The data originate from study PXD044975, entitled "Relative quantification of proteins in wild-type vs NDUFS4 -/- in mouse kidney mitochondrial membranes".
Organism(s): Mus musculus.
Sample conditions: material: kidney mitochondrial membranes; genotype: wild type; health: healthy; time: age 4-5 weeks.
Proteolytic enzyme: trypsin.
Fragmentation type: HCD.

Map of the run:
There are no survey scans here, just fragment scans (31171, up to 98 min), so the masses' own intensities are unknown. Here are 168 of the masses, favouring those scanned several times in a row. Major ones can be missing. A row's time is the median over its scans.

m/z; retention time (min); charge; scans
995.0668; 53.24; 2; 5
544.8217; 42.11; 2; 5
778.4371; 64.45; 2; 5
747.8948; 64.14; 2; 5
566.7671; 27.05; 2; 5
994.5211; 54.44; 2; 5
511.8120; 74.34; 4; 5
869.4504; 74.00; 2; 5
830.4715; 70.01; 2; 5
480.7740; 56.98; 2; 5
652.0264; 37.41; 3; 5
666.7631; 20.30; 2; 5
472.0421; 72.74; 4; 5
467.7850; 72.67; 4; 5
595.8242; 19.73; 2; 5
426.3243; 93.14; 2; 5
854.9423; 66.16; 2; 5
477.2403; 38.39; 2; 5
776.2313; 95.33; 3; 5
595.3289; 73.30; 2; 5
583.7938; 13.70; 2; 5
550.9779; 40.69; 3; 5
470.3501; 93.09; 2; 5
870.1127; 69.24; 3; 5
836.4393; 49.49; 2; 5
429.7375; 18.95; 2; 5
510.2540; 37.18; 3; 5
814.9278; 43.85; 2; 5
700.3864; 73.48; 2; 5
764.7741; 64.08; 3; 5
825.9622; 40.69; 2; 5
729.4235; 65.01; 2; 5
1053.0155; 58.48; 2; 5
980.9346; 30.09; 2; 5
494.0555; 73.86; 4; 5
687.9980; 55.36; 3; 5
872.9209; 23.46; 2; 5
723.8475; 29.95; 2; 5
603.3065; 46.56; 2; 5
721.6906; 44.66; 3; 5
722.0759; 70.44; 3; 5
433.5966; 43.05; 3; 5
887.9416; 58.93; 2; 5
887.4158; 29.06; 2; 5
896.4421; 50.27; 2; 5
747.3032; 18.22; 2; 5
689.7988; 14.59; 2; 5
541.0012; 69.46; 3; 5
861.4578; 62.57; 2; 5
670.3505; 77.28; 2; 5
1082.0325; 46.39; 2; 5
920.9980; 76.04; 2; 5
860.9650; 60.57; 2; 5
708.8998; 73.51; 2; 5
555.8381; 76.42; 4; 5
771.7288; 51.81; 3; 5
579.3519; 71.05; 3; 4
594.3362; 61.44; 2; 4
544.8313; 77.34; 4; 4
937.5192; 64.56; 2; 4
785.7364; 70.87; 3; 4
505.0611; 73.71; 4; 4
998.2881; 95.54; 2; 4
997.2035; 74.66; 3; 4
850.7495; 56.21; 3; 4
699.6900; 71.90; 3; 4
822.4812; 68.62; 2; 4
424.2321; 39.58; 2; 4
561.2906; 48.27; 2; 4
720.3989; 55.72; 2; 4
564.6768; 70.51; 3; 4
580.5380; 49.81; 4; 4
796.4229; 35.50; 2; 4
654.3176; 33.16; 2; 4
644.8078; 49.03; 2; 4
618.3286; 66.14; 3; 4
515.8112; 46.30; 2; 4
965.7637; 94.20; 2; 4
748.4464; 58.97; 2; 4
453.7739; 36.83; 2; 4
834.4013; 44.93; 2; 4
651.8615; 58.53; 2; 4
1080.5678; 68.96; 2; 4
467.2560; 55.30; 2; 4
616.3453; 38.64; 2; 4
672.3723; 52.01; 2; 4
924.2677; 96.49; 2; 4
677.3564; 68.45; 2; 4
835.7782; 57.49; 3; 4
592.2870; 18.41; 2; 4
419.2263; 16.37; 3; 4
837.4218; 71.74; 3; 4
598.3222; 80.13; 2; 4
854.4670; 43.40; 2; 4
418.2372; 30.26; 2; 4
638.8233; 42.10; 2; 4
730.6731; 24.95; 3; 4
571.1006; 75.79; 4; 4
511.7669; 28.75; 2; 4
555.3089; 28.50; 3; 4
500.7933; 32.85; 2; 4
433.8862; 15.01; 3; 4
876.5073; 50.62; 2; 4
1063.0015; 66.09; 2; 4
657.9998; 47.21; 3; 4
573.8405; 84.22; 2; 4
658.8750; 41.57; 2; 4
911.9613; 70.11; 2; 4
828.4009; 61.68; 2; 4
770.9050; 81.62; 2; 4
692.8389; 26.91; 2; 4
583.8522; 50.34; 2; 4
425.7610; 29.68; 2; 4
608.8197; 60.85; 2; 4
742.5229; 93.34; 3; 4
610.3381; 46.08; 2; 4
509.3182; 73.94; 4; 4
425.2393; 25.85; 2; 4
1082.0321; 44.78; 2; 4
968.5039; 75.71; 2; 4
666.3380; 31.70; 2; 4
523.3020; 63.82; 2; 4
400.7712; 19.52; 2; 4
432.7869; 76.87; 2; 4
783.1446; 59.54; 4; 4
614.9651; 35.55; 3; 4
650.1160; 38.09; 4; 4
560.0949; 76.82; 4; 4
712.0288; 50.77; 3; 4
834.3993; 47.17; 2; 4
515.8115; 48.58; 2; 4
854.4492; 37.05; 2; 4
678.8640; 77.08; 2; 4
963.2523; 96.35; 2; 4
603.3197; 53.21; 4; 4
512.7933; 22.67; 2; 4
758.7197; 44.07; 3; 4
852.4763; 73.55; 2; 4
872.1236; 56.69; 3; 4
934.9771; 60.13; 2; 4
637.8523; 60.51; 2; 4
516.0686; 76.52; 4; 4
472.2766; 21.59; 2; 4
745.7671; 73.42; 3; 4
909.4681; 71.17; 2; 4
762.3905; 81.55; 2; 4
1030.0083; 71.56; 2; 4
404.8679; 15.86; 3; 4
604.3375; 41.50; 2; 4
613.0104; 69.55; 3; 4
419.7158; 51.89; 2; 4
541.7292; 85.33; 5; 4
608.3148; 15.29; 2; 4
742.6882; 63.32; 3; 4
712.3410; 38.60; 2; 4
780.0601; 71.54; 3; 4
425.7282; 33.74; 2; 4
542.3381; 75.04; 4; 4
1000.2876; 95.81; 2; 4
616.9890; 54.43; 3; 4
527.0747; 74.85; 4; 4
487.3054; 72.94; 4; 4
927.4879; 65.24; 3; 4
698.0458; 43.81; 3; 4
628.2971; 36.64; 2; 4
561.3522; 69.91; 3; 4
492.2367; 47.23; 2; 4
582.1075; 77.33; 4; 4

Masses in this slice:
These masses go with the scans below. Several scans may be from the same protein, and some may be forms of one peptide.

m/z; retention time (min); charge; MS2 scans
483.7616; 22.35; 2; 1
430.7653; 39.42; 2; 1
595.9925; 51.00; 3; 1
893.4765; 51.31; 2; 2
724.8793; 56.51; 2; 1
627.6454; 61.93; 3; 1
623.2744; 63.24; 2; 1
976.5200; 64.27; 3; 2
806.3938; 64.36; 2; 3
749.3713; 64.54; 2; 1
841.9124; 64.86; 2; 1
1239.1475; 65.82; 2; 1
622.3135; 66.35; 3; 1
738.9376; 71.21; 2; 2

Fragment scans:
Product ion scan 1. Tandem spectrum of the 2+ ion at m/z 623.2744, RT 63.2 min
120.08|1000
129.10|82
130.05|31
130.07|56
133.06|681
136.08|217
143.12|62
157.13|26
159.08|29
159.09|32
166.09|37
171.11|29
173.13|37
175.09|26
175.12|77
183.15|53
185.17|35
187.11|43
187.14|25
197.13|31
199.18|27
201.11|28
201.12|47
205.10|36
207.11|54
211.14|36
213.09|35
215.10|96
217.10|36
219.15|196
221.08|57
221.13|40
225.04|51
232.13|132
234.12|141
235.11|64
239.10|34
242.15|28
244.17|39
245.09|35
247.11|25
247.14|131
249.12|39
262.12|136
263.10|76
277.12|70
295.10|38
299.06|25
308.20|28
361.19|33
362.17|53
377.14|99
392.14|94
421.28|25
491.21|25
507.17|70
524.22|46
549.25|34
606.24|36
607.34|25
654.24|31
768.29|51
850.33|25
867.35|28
Peaks accounted for:
F immonium: 120.08
y1: 133.06
internal-VF-CO: 219.15
a2: 234.12
b2: 262.12
y2: 232.13
internal-VF: 247.14
b3: 377.14
y2-NH3: 215.10
internal-DFE: 392.14
internal-FD: 263.10
internal-DFED: 507.17
internal-FE: 277.12
internal-FD-CO: 235.11
y3-NH3: 362.17
b6: 768.29
b4: 524.22
internal-FE-CO: 249.12
b2-NH3: 245.09
y3-H2O: 361.19
b7: 867.35
internal-FEDV: 491.21
b7-NH3: 850.33
Peptide: NFDFEDVFVN
Reliability: high, 99%
Lower-ranked matches: -
From: NADH dehydrogenase [ubiquinone] 1 alpha subcomplex subunit 9, mitochondrial (Ndufa9, Q9DC69)

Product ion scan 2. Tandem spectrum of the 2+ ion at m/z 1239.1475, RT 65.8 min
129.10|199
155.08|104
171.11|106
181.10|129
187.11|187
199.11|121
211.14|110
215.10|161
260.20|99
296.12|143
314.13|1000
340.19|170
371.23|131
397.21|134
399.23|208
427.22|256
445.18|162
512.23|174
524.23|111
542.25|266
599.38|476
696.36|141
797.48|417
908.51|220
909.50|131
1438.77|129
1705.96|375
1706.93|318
Peaks accounted for:
internal-PTD: 314.13
y5: 599.38
y7: 797.48
y16: 1705.96
internal-PTDL: 427.22
y8-NH3: 908.51
y1-H2O: 129.10
a2: 187.11
internal-PGLED: 512.23
internal-PLE: 340.19
internal-MPTD: 445.18
b2: 215.10
internal-PTD-H2O: 296.12
internal-PGLE: 397.21
y3-H2O: 371.23
y13: 1438.77
y2: 260.20
Peptide: DVMPTDLPGLEDLGVQPTPLELK
Reliability: fairly high, 90%
Lower-ranked matches: -
From: NADH dehydrogenase [ubiquinone] 1 alpha subcomplex subunit 9, mitochondrial (Ndufa9, Q9DC69)

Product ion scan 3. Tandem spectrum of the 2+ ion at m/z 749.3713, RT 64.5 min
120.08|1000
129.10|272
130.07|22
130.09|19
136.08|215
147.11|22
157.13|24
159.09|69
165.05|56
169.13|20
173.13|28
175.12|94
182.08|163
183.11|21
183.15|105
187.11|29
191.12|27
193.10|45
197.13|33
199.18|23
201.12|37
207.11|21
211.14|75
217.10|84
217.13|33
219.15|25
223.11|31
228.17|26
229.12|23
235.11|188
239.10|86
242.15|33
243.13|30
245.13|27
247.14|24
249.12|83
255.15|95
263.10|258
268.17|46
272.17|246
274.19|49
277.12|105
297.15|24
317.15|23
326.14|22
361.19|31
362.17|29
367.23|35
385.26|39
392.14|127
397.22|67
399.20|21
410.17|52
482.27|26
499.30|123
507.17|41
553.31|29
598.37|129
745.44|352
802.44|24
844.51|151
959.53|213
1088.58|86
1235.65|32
Peaks accounted for:
F immonium: 120.08
y6: 745.44
b2: 263.10
y2: 272.17
y8: 959.53
a2: 235.11
y7: 844.51
y5: 598.37
internal-DFE: 392.14
y4: 499.30
internal-FE: 277.12
internal-IP-CO: 183.15
y2-NH3: 255.15
y1: 175.12
y9: 1088.58
internal-FE-CO: 249.12
internal-IP: 211.14
b3: 410.17
internal-DFED: 507.17
y3: 385.26
y10: 1235.65
internal-FVN: 361.19
internal-DVF: 362.17
y4-NH3: 482.27
internal-VF-CO: 219.15
internal-VF: 247.14
Peptide: FDFEDVFVNIPR
Reliability: high, 99%
Lower-ranked matches: -
From: NADH dehydrogenase [ubiquinone] 1 alpha subcomplex subunit 9, mitochondrial (Ndufa9, Q9DC69)

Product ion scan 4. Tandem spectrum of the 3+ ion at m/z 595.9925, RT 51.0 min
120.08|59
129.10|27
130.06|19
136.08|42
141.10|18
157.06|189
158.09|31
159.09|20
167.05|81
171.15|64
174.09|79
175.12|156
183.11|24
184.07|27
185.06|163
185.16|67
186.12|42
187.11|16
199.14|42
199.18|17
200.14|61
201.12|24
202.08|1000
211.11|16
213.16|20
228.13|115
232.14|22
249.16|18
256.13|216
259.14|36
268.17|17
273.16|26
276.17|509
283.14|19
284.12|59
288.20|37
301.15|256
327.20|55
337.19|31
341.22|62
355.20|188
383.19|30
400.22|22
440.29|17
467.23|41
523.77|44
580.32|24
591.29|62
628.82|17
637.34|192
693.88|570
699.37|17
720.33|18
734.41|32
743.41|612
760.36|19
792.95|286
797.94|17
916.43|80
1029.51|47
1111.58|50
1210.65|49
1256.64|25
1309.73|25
Peaks accounted for:
b2: 202.08
y12++: 743.41
y11++: 693.88
y2: 276.17
y13++: 792.95
b3: 301.15
y10++: 637.34
b2-NH3: 185.06
y1: 175.12
internal-IN: 228.13
y7-NH3: 916.43
a2: 174.09
internal-VI-CO: 185.16
internal-VV-CO: 171.15
y4: 591.29
internal-INL: 341.22
internal-IN-CO: 200.14
b3-NH3: 284.12
internal-VIN: 327.20
y8-NH3: 1029.51
y8++: 523.77
internal-VV: 199.14
y7++: 467.23
y2-NH3: 259.14
y12-H2O++: 734.41
y1-NH3: 158.09
b4-NH3: 383.19
b2-H2O: 184.07
a3: 273.16
y10-NH3: 1256.64
y9++: 580.32
b4: 400.22
W immonium: 159.09
internal-VI: 213.16
b3-H2O: 283.14
y5: 720.33
y10-NH3++: 628.82
internal-VINL: 440.29
Peptide: SNVVINLIGREWETR
Reliability: high, 99%
Lower-ranked matches: -
From: NADH dehydrogenase [ubiquinone] 1 alpha subcomplex subunit 9, mitochondrial (Ndufa9, Q9DC69)

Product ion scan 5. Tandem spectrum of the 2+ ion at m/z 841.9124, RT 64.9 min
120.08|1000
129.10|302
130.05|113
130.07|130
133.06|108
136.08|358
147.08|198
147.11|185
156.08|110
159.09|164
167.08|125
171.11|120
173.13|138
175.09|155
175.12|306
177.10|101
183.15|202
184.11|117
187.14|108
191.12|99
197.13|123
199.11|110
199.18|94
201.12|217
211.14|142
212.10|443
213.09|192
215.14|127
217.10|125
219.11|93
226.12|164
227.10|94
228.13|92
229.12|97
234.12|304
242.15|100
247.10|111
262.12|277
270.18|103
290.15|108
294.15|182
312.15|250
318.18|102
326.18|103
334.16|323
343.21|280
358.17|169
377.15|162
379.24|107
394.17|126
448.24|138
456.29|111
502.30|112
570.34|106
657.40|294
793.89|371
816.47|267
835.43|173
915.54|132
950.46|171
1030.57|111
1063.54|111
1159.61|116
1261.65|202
Against scan 1, the neutral mass is about 437.28 Da heavier. Shared peaks include that scan's b2 and b3. Shifted by that mass: scan 1's y1 to 570.34 (y5 here).
Peaks accounted for:
F immonium: 120.08
a2: 234.12
y3: 343.21
b2: 262.12
y7: 816.47
b3: 377.15
y8: 915.54
y10: 1159.61
y9: 1030.57
y4: 456.29
y5: 570.34
y3-NH3: 326.18
Peptide: NFDFEDVFVNIPRA
Reliability: high, 99%
Lower-ranked matches: -
From: NADH dehydrogenase [ubiquinone] 1 alpha subcomplex subunit 9, mitochondrial (Ndufa9, Q9DC69)

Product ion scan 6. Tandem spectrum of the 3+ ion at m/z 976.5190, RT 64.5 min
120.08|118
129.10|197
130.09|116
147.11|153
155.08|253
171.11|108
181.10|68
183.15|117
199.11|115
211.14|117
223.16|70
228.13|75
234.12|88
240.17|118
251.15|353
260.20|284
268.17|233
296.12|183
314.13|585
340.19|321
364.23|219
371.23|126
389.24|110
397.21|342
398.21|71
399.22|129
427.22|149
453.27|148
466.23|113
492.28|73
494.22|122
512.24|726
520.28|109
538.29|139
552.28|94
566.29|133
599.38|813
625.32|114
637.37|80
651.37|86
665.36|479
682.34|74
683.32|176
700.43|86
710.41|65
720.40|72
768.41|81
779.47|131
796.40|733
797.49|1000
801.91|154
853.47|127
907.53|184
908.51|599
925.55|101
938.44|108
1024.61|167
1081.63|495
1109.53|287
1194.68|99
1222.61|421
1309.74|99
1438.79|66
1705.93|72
Relative to scan 2, the neutral mass is about 450.25 Da heavier. Shared peaks include that scan's y2, y5 and y16. Shifted by that mass: that scan's b2 to 665.36 (b6 here).
Peaks accounted for:
y5: 599.38
b7: 796.40
internal-PGLED: 512.24
y8-NH3: 908.51
internal-PTD: 314.13
y10: 1081.63
b6: 665.36
b11: 1222.61
b2: 251.15
internal-PGLE: 397.21
internal-PLE: 340.19
b10: 1109.53
y2: 260.20
internal-PG: 155.08
internal-LPG: 268.17
b3: 364.23
y1-H2O: 129.10
y8-H2O: 907.53
internal-PTD-H2O: 296.12
y9: 1024.61
y1: 147.11
internal-PTDL: 427.22
internal-PLEL: 453.27
internal-PTPLE: 538.29
b5: 566.29
y7-H2O: 779.47
y16++: 853.47
y3-H2O: 371.23
internal-LP: 211.14
internal-LP-CO: 183.15
y1-NH3: 130.09
internal-PT: 199.11
internal-PGLEDL: 625.32
y3: 389.24
internal-GL: 171.11
y12: 1309.74
y6: 700.43
internal-PTPLEL: 651.37
a7: 768.41
a6: 637.37
internal-VQ: 228.13
y16: 1705.93
a2: 223.16
internal-PT-H2O: 181.10
Peptide: IHISDVMPTDLPGLEDLGVQPTPLELK
Reliability: high, 99%
Lower-ranked matches: -
From: NADH dehydrogenase [ubiquinone] 1 alpha subcomplex subunit 9, mitochondrial (Ndufa9, Q9DC69)

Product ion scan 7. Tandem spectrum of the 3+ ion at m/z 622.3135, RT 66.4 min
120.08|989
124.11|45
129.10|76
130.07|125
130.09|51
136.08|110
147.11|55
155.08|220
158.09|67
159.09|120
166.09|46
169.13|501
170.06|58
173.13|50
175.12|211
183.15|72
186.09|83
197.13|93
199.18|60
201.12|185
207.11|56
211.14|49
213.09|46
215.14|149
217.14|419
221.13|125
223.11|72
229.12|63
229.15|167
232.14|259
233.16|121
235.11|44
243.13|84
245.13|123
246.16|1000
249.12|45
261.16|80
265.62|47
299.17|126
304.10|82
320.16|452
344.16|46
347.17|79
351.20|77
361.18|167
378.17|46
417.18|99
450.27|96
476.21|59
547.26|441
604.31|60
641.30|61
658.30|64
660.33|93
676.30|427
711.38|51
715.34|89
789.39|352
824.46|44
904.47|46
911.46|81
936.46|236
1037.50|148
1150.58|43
Peaks accounted for:
y2: 246.16
F immonium: 120.08
y4: 547.26
y5: 676.30
a2: 217.14
y6: 789.39
y7: 936.46
y1: 175.12
internal-DL-CO: 201.12
y3: 361.18
internal-LT: 215.14
y8: 1037.50
internal-LGQ: 299.17
internal-TF-CO: 221.13
b2: 245.13
internal-FL-CO: 233.16
W immonium: 159.09
b4: 417.18
internal-LT-H2O: 197.13
b7: 715.34
internal-LE: 243.13
internal-GQ: 186.09
internal-MGD: 304.10
b9-H2O: 911.46
internal-FL: 261.16
y1-NH3: 158.09
y5-H2O: 658.30
internal-DL: 229.12
y4-NH3++: 265.62
y3-NH3: 344.16
internal-TF: 249.12
y9: 1150.58
Peptide: LMGDLGQLTFLEWDAR
Reliability: high, 99%
Lower-ranked matches: -
From: NADH dehydrogenase [ubiquinone] 1 alpha subcomplex subunit 9, mitochondrial (Ndufa9, Q9DC69)

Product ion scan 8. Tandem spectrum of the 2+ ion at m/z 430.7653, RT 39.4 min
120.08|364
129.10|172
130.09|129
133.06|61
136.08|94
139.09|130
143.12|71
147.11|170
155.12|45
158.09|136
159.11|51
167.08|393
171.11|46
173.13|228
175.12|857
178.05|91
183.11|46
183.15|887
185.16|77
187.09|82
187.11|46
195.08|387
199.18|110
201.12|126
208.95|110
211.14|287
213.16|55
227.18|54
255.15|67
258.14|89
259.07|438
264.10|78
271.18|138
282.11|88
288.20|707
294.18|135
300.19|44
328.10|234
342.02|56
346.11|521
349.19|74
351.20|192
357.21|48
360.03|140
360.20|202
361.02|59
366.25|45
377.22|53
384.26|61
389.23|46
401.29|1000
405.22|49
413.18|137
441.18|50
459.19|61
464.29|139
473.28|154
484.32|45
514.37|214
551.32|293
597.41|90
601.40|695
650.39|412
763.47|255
Peaks accounted for:
a2: 183.15
y6: 650.39
F immonium: 120.08
y5: 551.32
b2: 211.14
y7: 763.47
y3: 351.20
y1-H2O: 129.10
y1: 147.11
y4: 464.29
y2: 294.18
y1-NH3: 130.09
internal-SLG: 258.14
internal-VSLG: 357.21
internal-LVS: 300.19
Peptide: PLVSLGFK
Reliability: high, 99%
Lower-ranked matches: -
From: NADH dehydrogenase [ubiquinone] 1 alpha subcomplex subunit 9, mitochondrial (Ndufa9, Q9DC69)

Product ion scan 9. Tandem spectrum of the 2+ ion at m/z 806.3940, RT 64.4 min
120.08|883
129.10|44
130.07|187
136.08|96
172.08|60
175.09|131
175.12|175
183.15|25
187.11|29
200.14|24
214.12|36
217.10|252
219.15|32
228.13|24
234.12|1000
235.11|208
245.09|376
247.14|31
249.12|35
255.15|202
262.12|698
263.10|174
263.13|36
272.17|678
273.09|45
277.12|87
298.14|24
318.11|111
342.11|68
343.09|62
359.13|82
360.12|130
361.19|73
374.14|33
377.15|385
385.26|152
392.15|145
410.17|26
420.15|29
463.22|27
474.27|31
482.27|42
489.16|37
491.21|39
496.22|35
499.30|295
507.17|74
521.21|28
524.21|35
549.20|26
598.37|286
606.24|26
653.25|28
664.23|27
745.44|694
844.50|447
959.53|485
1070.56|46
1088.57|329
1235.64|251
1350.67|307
Against scan 5, the neutral mass is about 71.04 Da lighter. The peaks in common include scan 5's b2 and b3. Shifted by that mass: scan 5's y3 to 272.17 (y2 here), y4 to 385.26 (y3 here), y5 to 499.30 (y4 here), y7 to 745.44 (y6 here), y8 to 844.50 (y7 here).
Peaks accounted for:
a2: 234.12
F immonium: 120.08
b2: 262.12
y6: 745.44
y2: 272.17
y8: 959.53
y7: 844.50
b3: 377.15
b2-NH3: 245.09
y9: 1088.57
y11: 1350.67
y4: 499.30
y5: 598.37
y10: 1235.64
y2-NH3: 255.15
y1: 175.12
y3: 385.26
internal-DFE: 392.15
b3-NH3: 360.12
internal-FE: 277.12
b3-H2O: 359.13
internal-DFED: 507.17
internal-FVN: 361.19
y9-H2O: 1070.56
y4-NH3: 482.27
internal-FEDV: 491.21
internal-VN: 214.12
internal-FE-CO: 249.12
a4: 496.22
b4: 524.21
internal-VF-CO: 219.15
internal-VF: 247.14
internal-FVNI: 474.27
b5: 653.25
internal-FDF: 410.17
internal-NI: 228.13
internal-NI-CO: 200.14
Peptide: NFDFEDVFVNIPR
Reliability: high, 99%
Lower-ranked matches: -
From: NADH dehydrogenase [ubiquinone] 1 alpha subcomplex subunit 9, mitochondrial (Ndufa9, Q9DC69)

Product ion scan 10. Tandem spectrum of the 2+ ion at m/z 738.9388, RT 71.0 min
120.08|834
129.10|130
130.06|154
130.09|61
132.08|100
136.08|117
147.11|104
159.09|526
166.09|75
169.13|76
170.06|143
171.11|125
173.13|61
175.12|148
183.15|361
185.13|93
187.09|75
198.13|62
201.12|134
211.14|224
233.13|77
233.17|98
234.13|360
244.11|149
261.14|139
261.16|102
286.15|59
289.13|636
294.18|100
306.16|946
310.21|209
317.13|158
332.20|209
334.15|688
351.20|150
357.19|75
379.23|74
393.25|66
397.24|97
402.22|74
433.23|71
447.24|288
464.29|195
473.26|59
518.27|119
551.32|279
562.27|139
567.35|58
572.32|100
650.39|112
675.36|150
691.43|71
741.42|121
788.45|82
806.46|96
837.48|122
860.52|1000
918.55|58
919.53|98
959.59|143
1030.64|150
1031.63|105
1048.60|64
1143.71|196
Compared with scan 8, the neutral mass is about 616.35 Da heavier. The peaks in common include that scan's y1, y2, y3, y4, y5 and y6.
Peaks accounted for:
y8: 860.52
a2: 306.16
F immonium: 120.08
b2: 334.15
W immonium: 159.09
internal-PL-CO: 183.15
b3: 447.24
y5: 551.32
internal-PL: 211.14
internal-FLA: 332.20
internal-VPL: 310.21
y11: 1143.71
y4: 464.29
y3: 351.20
y10: 1030.64
y9: 959.59
internal-SL: 201.12
y1-H2O: 129.10
internal-AV: 171.11
b4: 518.27
y6: 650.39
y1: 147.11
y2: 294.18
internal-PLVS: 397.24
internal-LA: 185.13
internal-SL-CO: 173.13
y1-NH3: 130.09
internal-PLVSLG: 567.35
Peptide: WFLAVPLVSLGFK
Reliability: fairly high, 90%
Lower-ranked matches: -
From: NADH dehydrogenase [ubiquinone] 1 alpha subcomplex subunit 9, mitochondrial (Ndufa9, Q9DC69)

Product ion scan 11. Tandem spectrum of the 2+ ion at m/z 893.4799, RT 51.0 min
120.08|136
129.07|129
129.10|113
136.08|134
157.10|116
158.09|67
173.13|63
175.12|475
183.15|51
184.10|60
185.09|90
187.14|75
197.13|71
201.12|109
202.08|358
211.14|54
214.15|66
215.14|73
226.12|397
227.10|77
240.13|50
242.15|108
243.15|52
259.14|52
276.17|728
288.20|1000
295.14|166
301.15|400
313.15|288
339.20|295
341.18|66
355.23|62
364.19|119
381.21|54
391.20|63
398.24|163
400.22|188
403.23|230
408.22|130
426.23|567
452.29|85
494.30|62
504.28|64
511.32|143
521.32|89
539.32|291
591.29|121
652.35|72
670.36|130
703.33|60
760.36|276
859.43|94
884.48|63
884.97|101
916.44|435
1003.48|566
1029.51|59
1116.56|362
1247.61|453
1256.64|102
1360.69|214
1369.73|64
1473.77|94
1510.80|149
Same neutral mass as scan 4, in a different charge state and at about the same time. The peaks in common include that scan's b2, b3, b4, y1, y2 and y4.
Peaks accounted for:
y2: 276.17
y1: 175.12
b3: 301.15
b2: 202.08
b4: 400.22
internal-NLIG: 398.24
b13: 1510.80
y4: 591.29
y10-NH3: 1256.64
parent-NH3++: 884.97
y1-NH3: 158.09
y11-NH3: 1369.73
parent-H2O++: 884.48
y8-NH3: 1029.51
y2-NH3: 259.14
Peptide: SNVVINLIGREWETR
Reliability: fairly high, 85%
Lower-ranked matches: something else (very low, 15%)
From: NADH dehydrogenase [ubiquinone] 1 alpha subcomplex subunit 9, mitochondrial (Ndufa9, Q9DC69)

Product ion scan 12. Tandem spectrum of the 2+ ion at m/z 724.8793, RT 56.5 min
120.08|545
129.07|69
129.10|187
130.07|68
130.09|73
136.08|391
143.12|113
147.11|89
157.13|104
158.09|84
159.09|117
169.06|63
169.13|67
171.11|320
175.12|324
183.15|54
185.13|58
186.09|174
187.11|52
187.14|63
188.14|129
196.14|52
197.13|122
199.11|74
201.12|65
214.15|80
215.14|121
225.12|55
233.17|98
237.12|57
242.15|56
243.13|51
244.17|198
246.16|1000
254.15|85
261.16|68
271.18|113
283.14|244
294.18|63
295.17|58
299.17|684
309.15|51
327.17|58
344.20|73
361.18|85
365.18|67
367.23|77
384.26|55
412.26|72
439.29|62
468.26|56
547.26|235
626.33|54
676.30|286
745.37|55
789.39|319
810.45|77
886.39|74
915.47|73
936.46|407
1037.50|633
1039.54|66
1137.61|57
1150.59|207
Against scan 7, the neutral mass is about 416.17 Da lighter. Shared peaks include that scan's y2, y3, y4, y5, y6, y7, y8 and y9. Moved by the same mass: that scan's b7 to 299.17 (b3 here).
Peaks accounted for:
y2: 246.16
b3: 299.17
y8: 1037.50
F immonium: 120.08
y7: 936.46
y1: 175.12
b2: 171.11
y6: 789.39
y5: 676.30
y4: 547.26
y9: 1150.59
internal-GQ: 186.09
internal-LT-H2O: 197.13
internal-LT: 215.14
W immonium: 159.09
a2: 143.12
a3: 271.18
internal-FL-CO: 233.17
y3: 361.18
y1-NH3: 158.09
internal-QL-CO: 214.15
b4: 412.26
internal-FL: 261.16
internal-LT-CO: 187.14
internal-QL: 242.15
a4: 384.26
internal-LE-H2O: 225.12
internal-LE: 243.13
Peptide: LGQLTFLEWDAR
Reliability: high, 99%
Lower-ranked matches: -
From: NADH dehydrogenase [ubiquinone] 1 alpha subcomplex subunit 9, mitochondrial (Ndufa9, Q9DC69)

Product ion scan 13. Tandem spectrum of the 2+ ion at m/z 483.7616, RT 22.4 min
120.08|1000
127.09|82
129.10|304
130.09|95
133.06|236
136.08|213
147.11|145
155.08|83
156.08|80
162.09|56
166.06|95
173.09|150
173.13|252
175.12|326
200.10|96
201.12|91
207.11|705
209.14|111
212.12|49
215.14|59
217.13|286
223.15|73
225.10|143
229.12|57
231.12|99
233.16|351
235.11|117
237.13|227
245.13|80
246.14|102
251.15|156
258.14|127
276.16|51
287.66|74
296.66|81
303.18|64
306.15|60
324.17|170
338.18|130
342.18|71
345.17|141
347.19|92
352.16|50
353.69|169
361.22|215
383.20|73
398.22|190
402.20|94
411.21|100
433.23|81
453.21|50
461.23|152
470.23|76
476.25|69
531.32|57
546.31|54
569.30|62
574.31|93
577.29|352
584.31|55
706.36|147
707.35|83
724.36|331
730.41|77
Peaks accounted for:
F immonium: 120.08
a2: 233.16
y1: 133.06
b3: 398.22
internal-HVS: 324.17
y6++: 353.69
internal-HVSH: 461.23
y6: 706.36
y6-NH3++: 345.17
internal-SHL: 338.18
y2: 246.14
y4: 470.23
y3: 383.20
y5: 569.30
internal-HVS-H2O: 306.15
y2-NH3: 229.12
b5: 584.31
y4-NH3: 453.21
Peptide: FIHVSHLN
Reliability: high, 99%
Lower-ranked matches: -
From: NADH dehydrogenase [ubiquinone] 1 alpha subcomplex subunit 9, mitochondrial (Ndufa9, Q9DC69)

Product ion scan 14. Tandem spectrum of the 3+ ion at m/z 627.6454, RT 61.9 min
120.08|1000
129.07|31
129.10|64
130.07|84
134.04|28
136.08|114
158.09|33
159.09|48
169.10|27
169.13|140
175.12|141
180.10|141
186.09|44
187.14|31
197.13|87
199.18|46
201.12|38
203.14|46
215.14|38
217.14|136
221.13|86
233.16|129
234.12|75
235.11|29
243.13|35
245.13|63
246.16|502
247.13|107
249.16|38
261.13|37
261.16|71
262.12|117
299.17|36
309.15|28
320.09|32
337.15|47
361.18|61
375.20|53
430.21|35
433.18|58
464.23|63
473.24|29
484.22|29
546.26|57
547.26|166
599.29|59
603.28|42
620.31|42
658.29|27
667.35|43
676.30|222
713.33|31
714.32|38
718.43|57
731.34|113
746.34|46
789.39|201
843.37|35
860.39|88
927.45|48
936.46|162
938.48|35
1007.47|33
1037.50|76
Compared with scan 7, the neutral mass is about 16.00 Da heavier. Shared peaks include that scan's y1, y2, y3, y4, y5, y6, y7 and y8. Moved by the same mass: that scan's b2 to 261.13, b4 to 433.18, b7 to 731.34.
Peaks accounted for:
F immonium: 120.08
y2: 246.16
y5: 676.30
y6: 789.39
y4: 547.26
y7: 936.46
y1: 175.12
internal-FL-CO: 233.16
b7: 731.34
b2-CH4SO: 197.13
y8: 1037.50
internal-FL: 261.16
y3: 361.18
b4: 433.18
b5: 546.26
b9-H2O: 927.45
W immonium: 159.09
internal-GQ: 186.09
b6: 603.28
internal-LT: 215.14
b7-NH3: 714.32
b2: 261.13
internal-LGQ: 299.17
internal-LE: 243.13
y1-NH3: 158.09
internal-M[Oxidation]GD: 320.09
b7-H2O: 713.33
internal-LT-CO: 187.14
y5-H2O: 658.29
Peptide: LM[Oxidation]GDLGQLTFLEWDAR
Reliability: high, 99%
Lower-ranked matches: -
From: NADH dehydrogenase [ubiquinone] 1 alpha subcomplex subunit 9, mitochondrial (Ndufa9, Q9DC69)

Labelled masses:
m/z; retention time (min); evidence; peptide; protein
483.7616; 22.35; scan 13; FIHVSHLN; Ndufa9
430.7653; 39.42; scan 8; PLVSLGFK; Ndufa9
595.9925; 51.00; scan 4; SNVVINLIGREWETR; Ndufa9
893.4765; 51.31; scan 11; SNVVINLIGREWETR; Ndufa9
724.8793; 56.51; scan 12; LGQLTFLEWDAR; Ndufa9
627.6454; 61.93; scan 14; LM[Oxidation]GDLGQLTFLEWDAR; Ndufa9
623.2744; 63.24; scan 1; NFDFEDVFVN; Ndufa9
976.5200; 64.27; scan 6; IHISDVMPTDLPGLEDLGVQPTPLELK; Ndufa9
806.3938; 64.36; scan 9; NFDFEDVFVNIPR; Ndufa9
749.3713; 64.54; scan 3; FDFEDVFVNIPR; Ndufa9
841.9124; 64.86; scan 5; NFDFEDVFVNIPRA; Ndufa9
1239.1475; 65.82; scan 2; DVMPTDLPGLEDLGVQPTPLELK; Ndufa9
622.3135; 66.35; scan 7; LMGDLGQLTFLEWDAR; Ndufa9
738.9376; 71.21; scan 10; WFLAVPLVSLGFK; Ndufa9

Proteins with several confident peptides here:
- Scans 1, 2, 3, 4, 5, 6, 7, 8, 9, 10, 11, 12, 13 and 14: 12 peptides of NADH dehydrogenase [ubiquinone] 1 alpha subcomplex subunit 9, mitochondrial (Ndufa9, Q9DC69). These scans cover residues 96-111, 123-151, 164-171, 222-234 and 322-348 of its 377 residues.